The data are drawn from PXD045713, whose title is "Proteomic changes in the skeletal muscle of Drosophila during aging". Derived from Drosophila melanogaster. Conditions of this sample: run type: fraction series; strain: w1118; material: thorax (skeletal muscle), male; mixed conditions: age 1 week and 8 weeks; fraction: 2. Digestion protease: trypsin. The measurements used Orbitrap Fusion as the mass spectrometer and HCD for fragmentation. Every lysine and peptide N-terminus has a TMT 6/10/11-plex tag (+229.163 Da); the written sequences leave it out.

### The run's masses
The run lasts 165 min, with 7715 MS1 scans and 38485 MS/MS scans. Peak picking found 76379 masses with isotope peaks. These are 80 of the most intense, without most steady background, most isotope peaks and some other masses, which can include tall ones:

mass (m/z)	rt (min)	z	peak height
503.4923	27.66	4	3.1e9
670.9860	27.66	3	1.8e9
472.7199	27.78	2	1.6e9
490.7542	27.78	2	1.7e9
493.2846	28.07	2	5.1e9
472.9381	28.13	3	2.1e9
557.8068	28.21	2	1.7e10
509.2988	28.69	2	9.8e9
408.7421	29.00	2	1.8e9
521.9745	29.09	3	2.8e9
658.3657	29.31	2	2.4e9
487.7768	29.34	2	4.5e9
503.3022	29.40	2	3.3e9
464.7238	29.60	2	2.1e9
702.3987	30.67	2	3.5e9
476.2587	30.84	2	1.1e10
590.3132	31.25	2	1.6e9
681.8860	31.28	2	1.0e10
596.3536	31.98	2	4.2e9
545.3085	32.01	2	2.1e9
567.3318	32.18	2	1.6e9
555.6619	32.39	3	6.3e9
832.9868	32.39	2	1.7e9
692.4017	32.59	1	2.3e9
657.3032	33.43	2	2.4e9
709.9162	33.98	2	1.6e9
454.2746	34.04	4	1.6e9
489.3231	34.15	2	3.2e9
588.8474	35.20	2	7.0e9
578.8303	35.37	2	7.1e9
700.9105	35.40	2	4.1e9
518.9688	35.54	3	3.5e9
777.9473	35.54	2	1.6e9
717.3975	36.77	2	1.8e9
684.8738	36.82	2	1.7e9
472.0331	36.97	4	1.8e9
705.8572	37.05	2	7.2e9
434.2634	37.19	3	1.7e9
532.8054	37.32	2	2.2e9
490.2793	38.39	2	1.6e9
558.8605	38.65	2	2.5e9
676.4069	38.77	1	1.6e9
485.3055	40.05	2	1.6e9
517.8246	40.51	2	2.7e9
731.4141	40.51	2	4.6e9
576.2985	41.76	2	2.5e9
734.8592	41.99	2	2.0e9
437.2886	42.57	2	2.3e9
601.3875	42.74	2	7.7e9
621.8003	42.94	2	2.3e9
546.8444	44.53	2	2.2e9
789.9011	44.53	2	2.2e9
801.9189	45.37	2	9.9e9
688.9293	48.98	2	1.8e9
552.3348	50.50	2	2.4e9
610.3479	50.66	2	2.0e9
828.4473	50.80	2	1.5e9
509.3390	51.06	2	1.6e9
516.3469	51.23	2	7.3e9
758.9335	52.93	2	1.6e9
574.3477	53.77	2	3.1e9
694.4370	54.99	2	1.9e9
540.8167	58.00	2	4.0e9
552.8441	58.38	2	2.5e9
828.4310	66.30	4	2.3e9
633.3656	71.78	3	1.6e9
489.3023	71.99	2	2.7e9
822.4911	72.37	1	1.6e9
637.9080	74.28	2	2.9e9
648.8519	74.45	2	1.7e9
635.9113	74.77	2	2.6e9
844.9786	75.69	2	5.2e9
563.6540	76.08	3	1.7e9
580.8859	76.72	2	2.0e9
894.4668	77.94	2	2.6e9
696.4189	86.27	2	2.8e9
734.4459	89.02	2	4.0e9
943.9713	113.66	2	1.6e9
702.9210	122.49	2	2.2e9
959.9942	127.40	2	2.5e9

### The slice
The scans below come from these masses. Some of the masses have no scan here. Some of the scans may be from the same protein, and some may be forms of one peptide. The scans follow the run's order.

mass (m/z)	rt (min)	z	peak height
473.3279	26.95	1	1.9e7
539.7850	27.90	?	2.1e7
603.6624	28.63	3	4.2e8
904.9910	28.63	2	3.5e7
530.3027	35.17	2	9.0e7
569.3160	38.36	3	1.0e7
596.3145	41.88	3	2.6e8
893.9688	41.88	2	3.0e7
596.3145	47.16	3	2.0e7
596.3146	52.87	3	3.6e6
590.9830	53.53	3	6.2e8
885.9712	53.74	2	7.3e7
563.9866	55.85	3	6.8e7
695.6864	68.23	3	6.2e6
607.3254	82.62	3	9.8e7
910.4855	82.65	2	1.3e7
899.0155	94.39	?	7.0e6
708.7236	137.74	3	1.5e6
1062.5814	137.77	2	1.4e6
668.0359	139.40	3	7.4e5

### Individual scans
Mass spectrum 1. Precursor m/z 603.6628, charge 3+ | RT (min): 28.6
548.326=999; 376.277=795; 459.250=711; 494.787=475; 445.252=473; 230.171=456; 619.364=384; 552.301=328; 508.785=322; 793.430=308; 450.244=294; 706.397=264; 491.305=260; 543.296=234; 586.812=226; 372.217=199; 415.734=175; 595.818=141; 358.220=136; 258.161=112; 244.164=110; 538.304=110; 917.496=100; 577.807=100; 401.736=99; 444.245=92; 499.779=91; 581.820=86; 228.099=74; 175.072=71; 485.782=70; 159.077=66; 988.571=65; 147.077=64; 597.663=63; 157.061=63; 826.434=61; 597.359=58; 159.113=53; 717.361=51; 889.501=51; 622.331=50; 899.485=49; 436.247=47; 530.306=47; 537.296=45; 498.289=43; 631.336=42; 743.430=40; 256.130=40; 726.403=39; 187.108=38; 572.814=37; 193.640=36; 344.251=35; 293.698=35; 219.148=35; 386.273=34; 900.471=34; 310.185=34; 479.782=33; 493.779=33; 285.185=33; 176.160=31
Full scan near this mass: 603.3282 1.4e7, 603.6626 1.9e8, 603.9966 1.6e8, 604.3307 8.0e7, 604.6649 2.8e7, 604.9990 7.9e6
Call: REVESSVSSAGDK, 99%
Peak annotations:
548.326 → y3
376.277 → y1
459.250 → b6 2+
230.171 → whole tag
619.364 → y4
552.301 → b8 2+
508.785 → b7 2+
793.430 → y6
450.244 → b6-H2O 2+
706.397 → y5
491.305 → y2
543.296 → b8-H2O 2+
586.812 → b9-H2O 2+
372.217 → b4 2+
415.734 → b5 2+
595.818 → b9 2+
258.161 → b2 2+
917.496 → b6
499.779 → b7-H2O 2+
175.072 → internal SS
159.077 → internal SA
147.077 → internal SS-CO
597.663 → parent-H2O 3+
157.061 → internal SS-H2O
597.359 → b3-NH3
159.113 → internal SV-CO
717.361 → b12 2+
889.501 → a6
622.331 → b10-H2O 2+
899.485 → b6-H2O
498.289 → b2-NH3
631.336 → b10 2+
743.430 → b4
726.403 → b4-NH3
187.108 → internal SV
193.640 → b1 2+
386.273 → b1
900.471 → b6-NH3
310.185 → y4 2+

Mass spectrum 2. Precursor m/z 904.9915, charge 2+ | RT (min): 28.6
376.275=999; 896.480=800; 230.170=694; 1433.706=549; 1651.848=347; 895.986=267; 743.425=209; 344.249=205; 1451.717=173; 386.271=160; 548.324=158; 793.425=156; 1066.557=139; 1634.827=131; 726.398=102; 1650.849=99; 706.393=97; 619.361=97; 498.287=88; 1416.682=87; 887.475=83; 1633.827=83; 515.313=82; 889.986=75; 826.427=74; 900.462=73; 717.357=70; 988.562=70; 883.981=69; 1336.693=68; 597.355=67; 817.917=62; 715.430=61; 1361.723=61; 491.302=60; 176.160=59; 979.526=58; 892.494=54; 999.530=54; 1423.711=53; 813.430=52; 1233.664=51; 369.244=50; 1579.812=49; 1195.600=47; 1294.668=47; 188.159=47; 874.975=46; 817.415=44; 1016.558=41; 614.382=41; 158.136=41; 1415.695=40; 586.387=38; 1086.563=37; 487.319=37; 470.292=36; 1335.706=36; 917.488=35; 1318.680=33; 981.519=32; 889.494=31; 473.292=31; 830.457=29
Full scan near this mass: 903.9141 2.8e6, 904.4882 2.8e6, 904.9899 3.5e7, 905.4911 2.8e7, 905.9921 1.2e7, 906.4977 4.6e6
The same neutral mass as scan 1, in a different charge state and at about the same time. The peaks in common include scan 1's b6, b12 2+, y1, y2, y3, y4, y5 and y6.
Call: REVESSVSSAGDK, 99%
Peak annotations:
376.275 → y1
896.480 → parent-NH3 2+
230.170 → whole tag
1433.706 → b12
895.986 → parent-H2O 2+
743.425 → b4
386.271 → b1
548.324 → y3
793.425 → y6
1066.557 → y9
726.398 → b4-NH3
706.393 → y5
619.361 → y4
498.287 → b2-NH3
1416.682 → b12-NH3
515.313 → b2
900.462 → b6-NH3
717.357 → b12 2+
988.562 → a7
597.355 → b3-NH3
715.430 → a4
491.302 → y2
979.526 → y8
892.494 → y7
999.530 → b7-NH3
1423.711 → y12
813.430 → b5-NH3
1195.600 → y10
1294.668 → y11
1016.558 → b7
614.382 → b3
1415.695 → b12-H2O
586.387 → a3
1086.563 → b8-NH3
487.319 → a2
917.488 → b6
1318.680 → b11
889.494 → a6
473.292 → y2-H2O
830.457 → b5

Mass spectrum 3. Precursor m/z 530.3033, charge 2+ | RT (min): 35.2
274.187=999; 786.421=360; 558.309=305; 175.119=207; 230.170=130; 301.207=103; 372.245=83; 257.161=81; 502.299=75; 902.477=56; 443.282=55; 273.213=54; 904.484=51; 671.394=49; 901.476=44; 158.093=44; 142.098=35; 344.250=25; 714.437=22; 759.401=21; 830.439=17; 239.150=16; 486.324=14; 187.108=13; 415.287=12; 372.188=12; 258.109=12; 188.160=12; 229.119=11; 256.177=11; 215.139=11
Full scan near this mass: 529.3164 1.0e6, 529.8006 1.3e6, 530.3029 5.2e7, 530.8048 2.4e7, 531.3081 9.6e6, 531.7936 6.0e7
Call: AAADLDVR, 99%
Peak annotations:
274.187 → y2
786.421 → b6
558.309 → b4
175.119 → y1
230.170 → whole tag
301.207 → b1
372.245 → b2
257.161 → y2-NH3
502.299 → y4
443.282 → b3
273.213 → a1
671.394 → b5
158.093 → y1-NH3
344.250 → a2
759.401 → y7
415.287 → a3
372.188 → y3-NH3
258.109 → internal AAD
229.119 → internal DL
256.177 → y2-H2O

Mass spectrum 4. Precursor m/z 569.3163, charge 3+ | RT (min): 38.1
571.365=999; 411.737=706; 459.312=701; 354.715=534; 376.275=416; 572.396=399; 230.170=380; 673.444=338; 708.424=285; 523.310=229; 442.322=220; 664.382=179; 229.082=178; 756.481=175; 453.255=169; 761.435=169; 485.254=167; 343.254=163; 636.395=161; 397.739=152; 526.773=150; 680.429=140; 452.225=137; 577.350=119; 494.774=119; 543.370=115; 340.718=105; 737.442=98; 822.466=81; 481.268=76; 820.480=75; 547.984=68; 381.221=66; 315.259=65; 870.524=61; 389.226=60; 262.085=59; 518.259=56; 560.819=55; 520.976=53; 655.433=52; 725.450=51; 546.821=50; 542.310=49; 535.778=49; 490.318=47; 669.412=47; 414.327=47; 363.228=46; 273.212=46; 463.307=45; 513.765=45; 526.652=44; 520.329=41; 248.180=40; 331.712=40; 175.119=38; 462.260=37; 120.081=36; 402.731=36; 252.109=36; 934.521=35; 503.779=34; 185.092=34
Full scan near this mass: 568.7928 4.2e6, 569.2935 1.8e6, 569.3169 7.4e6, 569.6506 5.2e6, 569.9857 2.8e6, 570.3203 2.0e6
Call: LVEHNM(ox)TLM(ox)K, 99%
Peak annotations:
571.365 → b3
411.737 → b5 2+
459.312 → y2-CH4SO
354.715 → b4 2+
376.275 → y1
572.396 → y3-CH4SO
230.170 → whole tag
673.444 → y4-CH4SO
708.424 → b4
523.310 → y2
442.322 → b2
485.254 → b6 2+
343.254 → b1
636.395 → y3
526.773 → b7-H2O 2+
680.429 → a4
543.370 → a3
737.442 → y4
822.466 → b5
820.480 → y5-CH4SO
547.984 → parent-CH4SO 3+
315.259 → a1
262.085 → internal NM(ox)
535.778 → b7 2+
414.327 → a2
402.731 → b5-H2O 2+
252.109 → internal HN
934.521 → y6-CH4SO

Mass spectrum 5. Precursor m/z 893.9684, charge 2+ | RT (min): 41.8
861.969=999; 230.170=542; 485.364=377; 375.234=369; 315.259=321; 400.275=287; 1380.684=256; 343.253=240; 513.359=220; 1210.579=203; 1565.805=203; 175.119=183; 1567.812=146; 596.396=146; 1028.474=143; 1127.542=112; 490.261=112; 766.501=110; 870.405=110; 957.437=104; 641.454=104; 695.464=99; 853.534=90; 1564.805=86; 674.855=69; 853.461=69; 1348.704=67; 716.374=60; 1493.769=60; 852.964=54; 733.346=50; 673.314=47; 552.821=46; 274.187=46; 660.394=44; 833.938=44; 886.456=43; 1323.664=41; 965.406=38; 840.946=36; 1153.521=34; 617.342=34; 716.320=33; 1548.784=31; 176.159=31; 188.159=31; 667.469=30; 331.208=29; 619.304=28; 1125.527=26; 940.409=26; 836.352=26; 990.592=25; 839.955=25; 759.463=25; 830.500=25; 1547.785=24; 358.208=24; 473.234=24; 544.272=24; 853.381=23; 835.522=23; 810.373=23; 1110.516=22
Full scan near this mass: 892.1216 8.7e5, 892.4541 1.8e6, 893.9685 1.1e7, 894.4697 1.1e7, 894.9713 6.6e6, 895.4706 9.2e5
Call: IGIM(ox)VASHNEDTVR, 99%
Peak annotations:
861.969 → parent-CH4SO 2+
230.170 → whole tag
485.364 → a3
375.234 → y3
315.259 → a1
400.275 → b2
1380.684 → y13-CH4SO
343.253 → b1
513.359 → b3
1210.579 → y11-CH4SO
175.119 → y1
596.396 → b4-CH4SO
1028.474 → y9
1127.542 → y10
490.261 → y4
766.501 → b6-CH4SO
870.405 → y7
957.437 → y8
695.464 → b5-CH4SO
853.534 → b7-CH4SO
1348.704 → b11-CH4SO
733.346 → y6
274.187 → y2
660.394 → b4
1323.664 → y12-CH4SO
716.320 → y6-NH3
619.304 → y5
940.409 → y8-NH3
990.592 → b8-CH4SO
759.463 → b5
830.500 → b6
358.208 → y3-NH3
473.234 → y4-NH3
853.381 → y7-NH3
1110.516 → y10-NH3

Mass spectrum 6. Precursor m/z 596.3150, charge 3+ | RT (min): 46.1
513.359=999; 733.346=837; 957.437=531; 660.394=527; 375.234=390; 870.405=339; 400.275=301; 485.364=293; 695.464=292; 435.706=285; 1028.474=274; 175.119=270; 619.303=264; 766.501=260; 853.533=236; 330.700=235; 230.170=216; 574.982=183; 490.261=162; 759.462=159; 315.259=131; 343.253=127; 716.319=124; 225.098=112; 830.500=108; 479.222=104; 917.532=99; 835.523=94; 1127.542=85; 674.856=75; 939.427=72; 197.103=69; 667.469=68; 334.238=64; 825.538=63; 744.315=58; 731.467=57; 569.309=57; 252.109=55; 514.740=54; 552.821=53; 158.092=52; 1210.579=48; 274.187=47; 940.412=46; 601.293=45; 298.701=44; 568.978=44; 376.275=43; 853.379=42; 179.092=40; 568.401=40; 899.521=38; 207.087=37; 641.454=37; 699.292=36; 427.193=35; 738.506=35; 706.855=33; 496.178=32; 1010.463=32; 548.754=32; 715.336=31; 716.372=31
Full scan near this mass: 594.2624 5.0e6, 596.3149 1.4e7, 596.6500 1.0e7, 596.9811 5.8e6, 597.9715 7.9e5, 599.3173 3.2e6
Same neutral mass as scan 5, in a different charge state, but 4 min later. Recurring here: that scan's y3, y4, y5, y6, y7, y8, y9 and y10.
Call: IGIM(ox)VASHNEDTVR, 99%
Peak annotations:
513.359 → b3
733.346 → y6
957.437 → y8
660.394 → b4
375.234 → y3
870.405 → y7
400.275 → b2
485.364 → a3
695.464 → b5-CH4SO
435.706 → y7 2+
1028.474 → y9
175.119 → y1
619.303 → y5
766.501 → b6-CH4SO
853.533 → b7-CH4SO
230.170 → whole tag
574.982 → parent-CH4SO 3+
490.261 → y4
759.462 → b5
315.259 → a1
343.253 → b1
716.319 → y6-NH3
225.098 → internal SH
830.500 → b6
479.222 → y8 2+
917.532 → b7
1127.542 → y10
939.427 → y8-H2O
197.103 → internal SH-CO
731.467 → a5
252.109 → internal HN
514.740 → y9 2+
158.092 → y1-NH3
1210.579 → y11-CH4SO
274.187 → y2
940.412 → y8-NH3
601.293 → y5-H2O
853.379 → y7-NH3
899.521 → b7-H2O
207.087 → internal SH-H2O
427.193 → y7-NH3 2+
706.855 → b11 2+
496.178 → internal HNED
1010.463 → y9-H2O
715.336 → y6-H2O

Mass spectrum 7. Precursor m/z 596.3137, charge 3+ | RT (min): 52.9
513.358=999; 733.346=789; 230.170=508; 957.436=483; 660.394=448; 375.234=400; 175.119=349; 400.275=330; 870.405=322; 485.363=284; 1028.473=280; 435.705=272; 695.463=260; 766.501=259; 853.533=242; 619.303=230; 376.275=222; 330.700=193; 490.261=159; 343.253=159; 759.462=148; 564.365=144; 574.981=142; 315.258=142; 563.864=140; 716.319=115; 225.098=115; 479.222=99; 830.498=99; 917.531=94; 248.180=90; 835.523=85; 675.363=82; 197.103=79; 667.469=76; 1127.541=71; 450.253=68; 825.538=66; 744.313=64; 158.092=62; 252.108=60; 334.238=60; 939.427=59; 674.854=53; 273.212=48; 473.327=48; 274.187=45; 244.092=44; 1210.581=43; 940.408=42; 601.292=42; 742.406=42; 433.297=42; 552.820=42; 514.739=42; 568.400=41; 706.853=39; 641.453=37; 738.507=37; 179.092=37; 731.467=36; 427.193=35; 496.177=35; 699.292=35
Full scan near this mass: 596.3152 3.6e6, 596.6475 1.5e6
Same neutral mass as scan 5, at another charge, but 11 min later. Shared peaks include scan 5's y3, y4, y5, y6, y7, y8, y9 and y10.
Call: IGIM(ox)VASHNEDTVR, 99%
Peak annotations:
513.358 → b3
733.346 → y6
230.170 → whole tag
957.436 → y8
660.394 → b4
375.234 → y3
175.119 → y1
400.275 → b2
870.405 → y7
485.363 → a3
1028.473 → y9
435.705 → y7 2+
695.463 → b5-CH4SO
766.501 → b6-CH4SO
853.533 → b7-CH4SO
619.303 → y5
490.261 → y4
343.253 → b1
759.462 → b5
574.981 → parent-CH4SO 3+
315.258 → a1
716.319 → y6-NH3
225.098 → internal SH
479.222 → y8 2+
830.498 → b6
917.531 → b7
197.103 → internal SH-CO
1127.541 → y10
158.092 → y1-NH3
252.108 → internal HN
939.427 → y8-H2O
274.187 → y2
244.092 → internal NE
1210.581 → y11-CH4SO
940.408 → y8-NH3
601.292 → y5-H2O
514.739 → y9 2+
706.853 → b11 2+
731.467 → a5
427.193 → y7-NH3 2+
496.177 → internal HNED

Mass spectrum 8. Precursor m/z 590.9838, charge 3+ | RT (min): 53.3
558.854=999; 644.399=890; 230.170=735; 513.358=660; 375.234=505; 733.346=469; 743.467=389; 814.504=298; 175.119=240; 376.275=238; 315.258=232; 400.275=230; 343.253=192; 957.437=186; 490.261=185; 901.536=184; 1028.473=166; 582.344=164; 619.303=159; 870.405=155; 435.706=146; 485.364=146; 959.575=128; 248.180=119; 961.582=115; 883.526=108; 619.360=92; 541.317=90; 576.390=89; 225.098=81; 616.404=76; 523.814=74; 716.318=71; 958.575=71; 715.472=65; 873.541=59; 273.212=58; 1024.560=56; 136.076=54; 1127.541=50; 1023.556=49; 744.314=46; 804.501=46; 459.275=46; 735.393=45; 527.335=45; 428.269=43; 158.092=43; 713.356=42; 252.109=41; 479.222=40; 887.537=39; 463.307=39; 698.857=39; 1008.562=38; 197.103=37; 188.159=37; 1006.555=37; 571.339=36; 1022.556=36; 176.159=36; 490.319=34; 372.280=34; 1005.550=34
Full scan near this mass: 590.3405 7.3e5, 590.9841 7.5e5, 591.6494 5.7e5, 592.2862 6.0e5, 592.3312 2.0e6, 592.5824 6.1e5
Relative to scan 7, the neutral mass is about 15.99 Da lighter. The peaks in common include that scan's y5, y6, y7, y7 2+, y8, y8 2+, y9 and y10. Moved by the same mass, divided by the ion's charge: scan 7's b4 to 644.399, b5 to 743.467, b6 to 814.504, b7 to 901.536, b11 2+ to 698.857.
Call: IGIMVASHNEDTVR, 99%
Peak annotations:
644.399 → b4
230.170 → whole tag
513.358 → b3
375.234 → y3
733.346 → y6
743.467 → b5
814.504 → b6
175.119 → y1
315.258 → a1
400.275 → b2
343.253 → b1
957.437 → y8
490.261 → y4
901.536 → b7
1028.473 → y9
619.303 → y5
870.405 → y7
435.706 → y7 2+
485.364 → a3
883.526 → b7-H2O
225.098 → internal SH
616.404 → a4
716.318 → y6-NH3
715.472 → a5
873.541 → a7
1127.541 → y10
158.092 → y1-NH3
252.109 → internal HN
479.222 → y8 2+
698.857 → b11 2+
197.103 → internal SH-CO
372.280 → a2

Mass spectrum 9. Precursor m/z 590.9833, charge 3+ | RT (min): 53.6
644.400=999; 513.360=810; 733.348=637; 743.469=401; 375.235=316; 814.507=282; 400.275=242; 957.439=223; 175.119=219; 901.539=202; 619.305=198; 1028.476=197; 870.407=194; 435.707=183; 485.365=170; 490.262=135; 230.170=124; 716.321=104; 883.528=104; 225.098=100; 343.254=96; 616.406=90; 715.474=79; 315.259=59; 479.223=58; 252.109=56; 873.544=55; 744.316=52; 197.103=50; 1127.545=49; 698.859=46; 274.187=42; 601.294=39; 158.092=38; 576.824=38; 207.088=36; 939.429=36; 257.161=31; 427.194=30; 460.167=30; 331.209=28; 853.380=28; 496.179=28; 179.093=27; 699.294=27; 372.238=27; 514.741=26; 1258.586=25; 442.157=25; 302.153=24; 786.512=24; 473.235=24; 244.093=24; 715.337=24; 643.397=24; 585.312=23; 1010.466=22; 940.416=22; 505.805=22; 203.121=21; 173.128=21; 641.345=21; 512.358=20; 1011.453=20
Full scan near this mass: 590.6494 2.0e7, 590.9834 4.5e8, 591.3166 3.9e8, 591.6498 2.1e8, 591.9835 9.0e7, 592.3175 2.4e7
The same precursor as scan 8 and at about the same time. Shared peaks include scan 8's y5, y6, y7, y7 2+, y8, y8 2+, y9 and y10.
Call: IGIMVASHNEDTVR, 99%
Peak annotations:
644.400 → b4
513.360 → b3
733.348 → y6
743.469 → b5
375.235 → y3
814.507 → b6
400.275 → b2
957.439 → y8
175.119 → y1
901.539 → b7
619.305 → y5
1028.476 → y9
870.407 → y7
435.707 → y7 2+
485.365 → a3
490.262 → y4
230.170 → whole tag
716.321 → y6-NH3
883.528 → b7-H2O
225.098 → internal SH
343.254 → b1
616.406 → a4
715.474 → a5
315.259 → a1
479.223 → y8 2+
252.109 → internal HN
873.544 → a7
197.103 → internal SH-CO
1127.545 → y10
698.859 → b11 2+
274.187 → y2
601.294 → y5-H2O
158.092 → y1-NH3
576.824 → b9 2+
207.088 → internal SH-H2O
939.429 → y8-H2O
257.161 → y2-NH3
427.194 → y7-NH3 2+
460.167 → internal NEDT
853.380 → y7-NH3
496.179 → internal HNED
514.741 → y9 2+
1258.586 → y11
302.153 → internal GIM
786.512 → a6
473.235 → y4-NH3
244.093 → internal NE
715.337 → y6-H2O
585.312 → parent-NH3 3+
1010.466 → y9-H2O
940.416 → y8-NH3
641.345 → b10 2+
1011.453 → y9-NH3

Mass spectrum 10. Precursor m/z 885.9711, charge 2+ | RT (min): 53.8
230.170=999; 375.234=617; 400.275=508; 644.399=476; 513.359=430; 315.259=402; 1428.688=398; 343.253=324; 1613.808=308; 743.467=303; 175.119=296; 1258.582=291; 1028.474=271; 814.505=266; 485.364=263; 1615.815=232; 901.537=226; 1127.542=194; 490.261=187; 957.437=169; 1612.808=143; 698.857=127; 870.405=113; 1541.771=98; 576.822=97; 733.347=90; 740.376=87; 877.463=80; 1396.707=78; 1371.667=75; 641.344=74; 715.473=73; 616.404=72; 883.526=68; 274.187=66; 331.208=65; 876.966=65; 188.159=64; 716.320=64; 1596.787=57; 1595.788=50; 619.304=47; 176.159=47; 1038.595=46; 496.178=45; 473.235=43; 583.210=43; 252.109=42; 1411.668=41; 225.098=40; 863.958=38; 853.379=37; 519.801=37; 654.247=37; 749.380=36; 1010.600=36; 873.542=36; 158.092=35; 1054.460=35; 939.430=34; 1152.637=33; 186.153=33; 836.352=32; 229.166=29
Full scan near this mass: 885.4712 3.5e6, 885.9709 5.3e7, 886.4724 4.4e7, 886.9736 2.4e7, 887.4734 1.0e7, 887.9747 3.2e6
Same neutral mass as scan 9, in a different charge state and at about the same time. Recurring here: that scan's y4, y5, y6, y7, y8, y9, y10 and y11.
Call: IGIMVASHNEDTVR, 99%
Peak annotations:
230.170 → whole tag
375.234 → y3
400.275 → b2
644.399 → b4
513.359 → b3
315.259 → a1
1428.688 → y13
343.253 → b1
743.467 → b5
175.119 → y1
1258.582 → y11
1028.474 → y9
814.505 → b6
485.364 → a3
901.537 → b7
1127.542 → y10
490.261 → y4
957.437 → y8
698.857 → b11 2+
870.405 → y7
576.822 → b9 2+
733.347 → y6
740.376 → b12-H2O 2+
877.463 → parent-NH3 2+
1396.707 → b11
1371.667 → y12
641.344 → b10 2+
715.473 → a5
616.404 → a4
883.526 → b7-H2O
274.187 → y2
876.966 → parent-H2O 2+
716.320 → y6-NH3
619.304 → y5
1038.595 → b8
496.178 → internal HNED
473.235 → y4-NH3
252.109 → internal HN
1411.668 → y13-NH3
225.098 → internal SH
853.379 → y7-NH3
519.801 → b8 2+
749.380 → b12 2+
1010.600 → a8
873.542 → a7
158.092 → y1-NH3
939.430 → y8-H2O
1152.637 → b9

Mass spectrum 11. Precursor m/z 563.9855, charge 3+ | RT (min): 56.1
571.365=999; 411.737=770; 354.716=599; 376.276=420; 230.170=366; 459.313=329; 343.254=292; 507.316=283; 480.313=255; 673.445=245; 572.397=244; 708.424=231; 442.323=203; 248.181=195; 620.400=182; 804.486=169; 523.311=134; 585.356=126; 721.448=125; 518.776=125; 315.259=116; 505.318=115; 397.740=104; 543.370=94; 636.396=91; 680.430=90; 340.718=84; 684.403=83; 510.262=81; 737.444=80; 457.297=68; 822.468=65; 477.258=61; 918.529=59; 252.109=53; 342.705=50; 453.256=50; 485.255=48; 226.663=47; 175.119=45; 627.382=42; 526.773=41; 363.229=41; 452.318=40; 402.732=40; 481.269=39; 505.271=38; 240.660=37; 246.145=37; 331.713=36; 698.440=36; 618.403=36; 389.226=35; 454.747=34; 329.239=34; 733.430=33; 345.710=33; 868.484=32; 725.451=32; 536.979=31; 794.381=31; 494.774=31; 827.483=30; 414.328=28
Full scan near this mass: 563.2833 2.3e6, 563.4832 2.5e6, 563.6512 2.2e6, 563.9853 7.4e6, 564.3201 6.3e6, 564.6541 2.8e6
Against scan 4, the neutral mass is about 15.99 Da lighter. Shared peaks include that scan's b2, b3, b4, b4 2+, b5, b5 2+, b6 2+ and y1. Shifted by that mass: that scan's y2 to 507.316, y3 to 620.400, y4 to 721.448.
Call: LVEHNM(ox)TLMK, 90%; alternatively LVEHNMTLM(ox)K, 10%
Peak annotations for the first candidate:
571.365 → b3
411.737 → b5 2+
354.716 → b4 2+
376.276 → y1
230.170 → whole tag
343.254 → b1
507.316 → y2
708.424 → b4
442.323 → b2
620.400 → y3
804.486 → y5-CH4SO
721.448 → y4
315.259 → a1
543.370 → a3
680.430 → a4
822.468 → b5
918.529 → y6-CH4SO
252.109 → internal HN
485.255 → b6 2+
526.773 → b7-H2O 2+
402.732 → b5-H2O 2+
345.710 → b4-H2O 2+
868.484 → y5
414.328 → a2
Probably co-isolated: VQQIEEDLEK [z=3] - b2 457.297, y2 505.318, b3 585.356, y3 618.403, b4 698.440, y4 733.430, b5 827.483

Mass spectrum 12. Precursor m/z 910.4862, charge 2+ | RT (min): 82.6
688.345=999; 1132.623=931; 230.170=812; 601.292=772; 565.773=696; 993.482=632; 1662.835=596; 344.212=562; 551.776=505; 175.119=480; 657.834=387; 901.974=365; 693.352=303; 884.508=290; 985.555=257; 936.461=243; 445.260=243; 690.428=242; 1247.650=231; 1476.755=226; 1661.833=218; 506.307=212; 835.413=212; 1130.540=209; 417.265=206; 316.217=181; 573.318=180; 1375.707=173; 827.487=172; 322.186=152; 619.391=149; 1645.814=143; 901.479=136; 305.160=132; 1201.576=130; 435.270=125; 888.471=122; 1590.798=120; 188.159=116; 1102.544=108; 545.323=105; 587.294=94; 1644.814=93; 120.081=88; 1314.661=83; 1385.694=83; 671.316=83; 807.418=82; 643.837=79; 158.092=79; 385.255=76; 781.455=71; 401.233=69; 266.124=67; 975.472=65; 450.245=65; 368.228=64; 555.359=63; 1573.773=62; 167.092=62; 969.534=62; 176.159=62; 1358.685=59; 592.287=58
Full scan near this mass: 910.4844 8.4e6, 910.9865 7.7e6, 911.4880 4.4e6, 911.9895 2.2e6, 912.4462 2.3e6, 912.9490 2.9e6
Call: NTQDFTGHALALFR, 99%
Peak annotations:
688.345 → b4
1132.623 → y10
230.170 → whole tag
601.292 → b9 2+
565.773 → b8 2+
993.482 → b7
344.212 → b1
175.119 → y1
657.834 → b10 2+
901.974 → parent-NH3 2+
693.352 → b11 2+
884.508 → y8
985.555 → y9
936.461 → b6
445.260 → b2
690.428 → y6
1247.650 → y11
1476.755 → y13
506.307 → y4
835.413 → b5
1130.540 → b8
417.265 → a2
316.217 → a1
573.318 → b3
1375.707 → y12
827.487 → y7
322.186 → y2
619.391 → y5
901.479 → parent-H2O 2+
305.160 → y2-NH3
1201.576 → b9
435.270 → y3
1102.544 → a8
545.323 → a3
120.081 → imm. F
1314.661 → b10
1385.694 → b11
671.316 → b4-NH3
807.418 → a5
158.092 → y1-NH3
266.124 → internal GHA
975.472 → b7-H2O
1358.685 → y12-NH3
592.287 → b9-H2O 2+

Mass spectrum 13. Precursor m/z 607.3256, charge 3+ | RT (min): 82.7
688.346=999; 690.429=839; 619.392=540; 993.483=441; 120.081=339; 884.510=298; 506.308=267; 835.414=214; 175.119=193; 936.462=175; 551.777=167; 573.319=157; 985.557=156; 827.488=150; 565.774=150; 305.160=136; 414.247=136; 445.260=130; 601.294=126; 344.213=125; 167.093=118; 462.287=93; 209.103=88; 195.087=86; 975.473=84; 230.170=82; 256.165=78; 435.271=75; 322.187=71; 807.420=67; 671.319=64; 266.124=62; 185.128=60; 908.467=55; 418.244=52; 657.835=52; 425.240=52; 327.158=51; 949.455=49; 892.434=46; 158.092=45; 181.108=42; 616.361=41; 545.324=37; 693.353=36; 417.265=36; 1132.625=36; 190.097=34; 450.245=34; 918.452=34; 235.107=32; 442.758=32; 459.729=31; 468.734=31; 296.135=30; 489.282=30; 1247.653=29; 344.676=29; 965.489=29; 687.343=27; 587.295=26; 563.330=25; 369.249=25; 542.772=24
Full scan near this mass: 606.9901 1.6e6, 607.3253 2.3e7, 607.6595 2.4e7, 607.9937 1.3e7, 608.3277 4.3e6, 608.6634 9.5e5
Same neutral mass as scan 12, at another charge and at about the same time. The peaks in common include that scan's y4, y5, y6, y7, y8, y9, y10 and y11.
Call: NTQDFTGHALALFR, 99%
Peak annotations:
688.346 → b4
690.429 → y6
619.392 → y5
993.483 → b7
120.081 → imm. F
884.510 → y8
506.308 → y4
835.414 → b5
175.119 → y1
936.462 → b6
573.319 → b3
985.557 → y9
827.488 → y7
565.774 → b8 2+
305.160 → y2-NH3
414.247 → y7 2+
445.260 → b2
601.294 → b9 2+
344.213 → b1
167.093 → internal GH-CO
209.103 → internal HA
195.087 → internal GH
975.473 → b7-H2O
230.170 → whole tag
256.165 → internal ALA
435.271 → y3
322.187 → y2
807.420 → a5
671.319 → b4-NH3
266.124 → internal GHA
185.128 → internal AL
908.467 → a6
418.244 → y3-NH3
657.835 → b10 2+
158.092 → y1-NH3
181.108 → internal HA-CO
545.324 → a3
693.353 → b11 2+
417.265 → a2
1132.625 → y10
918.452 → b6-H2O
442.758 → y8 2+
296.135 → internal TGH
489.282 → y4-NH3
1247.653 → y11
965.489 → a7
369.249 → internal ALAL

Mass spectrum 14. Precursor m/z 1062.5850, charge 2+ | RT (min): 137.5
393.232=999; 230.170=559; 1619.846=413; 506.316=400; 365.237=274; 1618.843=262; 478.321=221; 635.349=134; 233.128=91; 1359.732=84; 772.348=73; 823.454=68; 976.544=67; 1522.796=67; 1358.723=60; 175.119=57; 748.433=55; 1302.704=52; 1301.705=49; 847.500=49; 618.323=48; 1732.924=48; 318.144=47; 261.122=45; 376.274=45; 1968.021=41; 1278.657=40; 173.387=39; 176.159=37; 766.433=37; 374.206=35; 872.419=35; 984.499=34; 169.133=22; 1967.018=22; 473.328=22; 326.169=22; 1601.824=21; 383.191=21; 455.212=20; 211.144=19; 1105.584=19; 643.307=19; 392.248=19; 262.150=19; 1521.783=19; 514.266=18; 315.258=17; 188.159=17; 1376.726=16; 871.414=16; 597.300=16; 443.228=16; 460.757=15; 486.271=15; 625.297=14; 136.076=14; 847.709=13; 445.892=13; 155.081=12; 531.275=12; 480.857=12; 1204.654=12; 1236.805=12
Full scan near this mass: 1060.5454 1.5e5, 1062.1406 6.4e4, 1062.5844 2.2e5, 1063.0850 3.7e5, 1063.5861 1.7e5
Call: YIPYGPVEEVLPYLSR, 99%
Peak annotations:
393.232 → b1
230.170 → whole tag
1619.846 → y14 M+1
506.316 → b2
365.237 → a1
1618.843 → y14
478.321 → a2
635.349 → y5
233.128 → internal PY-CO
1359.732 → y12 M+1
823.454 → b5
976.544 → y8
1358.723 → y12
175.119 → y1
748.433 → y6
1302.704 → y11 M+1
1301.705 → y11
847.500 → y7
618.323 → y5-NH3
318.144 → internal PYG
261.122 → internal PY
766.433 → b4
374.206 → internal IPY
326.169 → internal PVE
1601.824 → y14-NH3
383.191 → internal GPVE
455.212 → internal PVEE
211.144 → internal IP
1105.584 → y9
643.307 → internal PYGPVE
262.150 → y2
1521.783 → y13
514.266 → internal PYGPV
1376.726 → b10
136.076 → imm. Y
155.081 → internal GP
1204.654 → y10

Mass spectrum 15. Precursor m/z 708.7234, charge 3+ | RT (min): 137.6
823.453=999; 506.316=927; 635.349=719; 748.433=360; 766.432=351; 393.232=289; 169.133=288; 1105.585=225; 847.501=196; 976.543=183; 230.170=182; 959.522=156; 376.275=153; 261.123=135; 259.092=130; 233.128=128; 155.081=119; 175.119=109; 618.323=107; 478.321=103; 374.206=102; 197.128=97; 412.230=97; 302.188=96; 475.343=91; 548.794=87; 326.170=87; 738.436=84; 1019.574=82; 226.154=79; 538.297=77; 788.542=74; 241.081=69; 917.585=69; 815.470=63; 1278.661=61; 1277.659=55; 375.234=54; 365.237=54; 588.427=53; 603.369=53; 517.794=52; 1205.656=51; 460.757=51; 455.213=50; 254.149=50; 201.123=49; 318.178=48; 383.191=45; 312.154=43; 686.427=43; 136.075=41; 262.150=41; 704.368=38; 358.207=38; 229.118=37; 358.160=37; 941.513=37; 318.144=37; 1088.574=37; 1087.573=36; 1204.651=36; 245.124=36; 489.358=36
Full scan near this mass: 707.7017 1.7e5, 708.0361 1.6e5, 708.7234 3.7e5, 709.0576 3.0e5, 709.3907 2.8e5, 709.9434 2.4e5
The same neutral mass as scan 14, at another charge and at about the same time. Shared peaks include that scan's y1, y2, y5, y6, y7, y8, y9 and y10.
Call: YIPYGPVEEVLPYLSR, 99%
Peak annotations:
823.453 → b5
506.316 → b2
635.349 → y5
748.433 → y6
766.432 → b4
393.232 → b1
169.133 → internal PV-CO
1105.585 → y9
847.501 → y7
976.543 → y8
230.170 → whole tag
959.522 → y8-NH3
261.123 → internal PY
259.092 → internal EE
233.128 → internal PY-CO
155.081 → internal GP
175.119 → y1
618.323 → y5-NH3
478.321 → a2
374.206 → internal IPY
197.128 → internal PV
326.170 → internal PVE
738.436 → a4
1019.574 → b7
538.297 → y4
241.081 → internal EE-H2O
1278.661 → b9 M+1
1277.659 → b9
375.234 → y3
365.237 → a1
603.369 → b3
1205.656 → y10 M+1
455.213 → internal PVEE
254.149 → internal GPV
201.123 → internal LS
318.178 → y5 2+
383.191 → internal GPVE
136.075 → imm. Y
262.150 → y2
358.207 → y3-NH3
229.118 → internal VE
358.160 → internal VEE
318.144 → internal PYG
1088.574 → y9-H2O M+1
1087.573 → y9-H2O
1204.651 → y10
245.124 → y2-NH3

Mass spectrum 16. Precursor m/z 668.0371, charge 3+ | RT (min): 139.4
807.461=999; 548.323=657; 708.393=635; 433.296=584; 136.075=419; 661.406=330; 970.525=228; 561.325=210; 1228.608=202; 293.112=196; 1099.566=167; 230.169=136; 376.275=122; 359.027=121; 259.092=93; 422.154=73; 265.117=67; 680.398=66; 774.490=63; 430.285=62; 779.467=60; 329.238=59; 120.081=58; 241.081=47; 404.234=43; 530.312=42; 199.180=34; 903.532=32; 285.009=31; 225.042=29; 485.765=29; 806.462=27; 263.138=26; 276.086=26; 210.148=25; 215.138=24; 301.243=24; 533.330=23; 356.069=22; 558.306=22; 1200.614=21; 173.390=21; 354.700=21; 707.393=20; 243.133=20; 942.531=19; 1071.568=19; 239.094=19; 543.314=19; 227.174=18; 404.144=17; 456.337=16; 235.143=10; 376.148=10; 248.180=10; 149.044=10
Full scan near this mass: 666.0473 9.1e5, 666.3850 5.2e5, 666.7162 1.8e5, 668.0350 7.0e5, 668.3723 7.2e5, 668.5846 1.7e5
Call: VTMFVYEELIDGK, 99%
Peak annotations:
807.461 → b5
548.323 → y3
708.393 → b4
433.296 → y2
136.075 → imm. Y
661.406 → y4
970.525 → b6
561.325 → b3
1228.608 → b8
293.112 → internal YE
1099.566 → b7
230.169 → whole tag
376.275 → y1
259.092 → internal EE
422.154 → internal YEE
265.117 → internal YE-CO
680.398 → a4
774.490 → y5
430.285 → b2
779.467 → a5
329.238 → b1
120.081 → imm. F
241.081 → internal EE-H2O
530.312 → y3-H2O
199.180 → internal LI-CO
903.532 → y6
263.138 → internal VY
215.138 → internal EL-CO
301.243 → a1
533.330 → a3
1200.614 → a8
243.133 → internal EL
942.531 → a6
1071.568 → a7
543.314 → b3-H2O
227.174 → internal LI
404.144 → internal YEE-H2O
235.143 → internal VY-CO

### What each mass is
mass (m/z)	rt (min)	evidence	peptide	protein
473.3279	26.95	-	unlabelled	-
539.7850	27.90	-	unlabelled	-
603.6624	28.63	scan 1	REVESSVSSAGDK	slgA
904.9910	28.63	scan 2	REVESSVSSAGDK	slgA
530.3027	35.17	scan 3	AAADLDVR	slgA
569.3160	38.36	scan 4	LVEHNM(ox)TLM(ox)K	slgA
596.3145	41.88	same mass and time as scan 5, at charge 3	IGIM(ox)VASHNEDTVR	slgA
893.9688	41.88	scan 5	IGIM(ox)VASHNEDTVR	slgA
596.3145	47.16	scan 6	IGIM(ox)VASHNEDTVR	slgA
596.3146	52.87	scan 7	IGIM(ox)VASHNEDTVR	slgA
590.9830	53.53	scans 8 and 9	IGIMVASHNEDTVR	slgA
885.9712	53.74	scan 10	IGIMVASHNEDTVR	slgA
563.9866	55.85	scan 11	LVEHNM(ox)TLMK (site uncertain)	slgA
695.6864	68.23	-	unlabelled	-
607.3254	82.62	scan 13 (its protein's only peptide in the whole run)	NTQDFTGHALALFR	Gdi (rests on one peptide)
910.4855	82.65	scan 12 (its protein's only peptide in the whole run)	NTQDFTGHALALFR	Gdi (rests on one peptide)
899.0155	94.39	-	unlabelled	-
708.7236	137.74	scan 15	YIPYGPVEEVLPYLSR	slgA
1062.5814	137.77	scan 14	YIPYGPVEEVLPYLSR	slgA
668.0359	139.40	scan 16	VTMFVYEELIDGK	Gpdh1

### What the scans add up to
- Scans 1, 2, 3, 4, 5, 6, 7, 8, 9, 10, 11, 14 and 15: 5 peptides of Proline dehydrogenase 1, mitochondrial (slgA, Q04499). These scans cover residues 148-157, 221-233, 437-444, 566-579 and 623-638 of its 681 residues.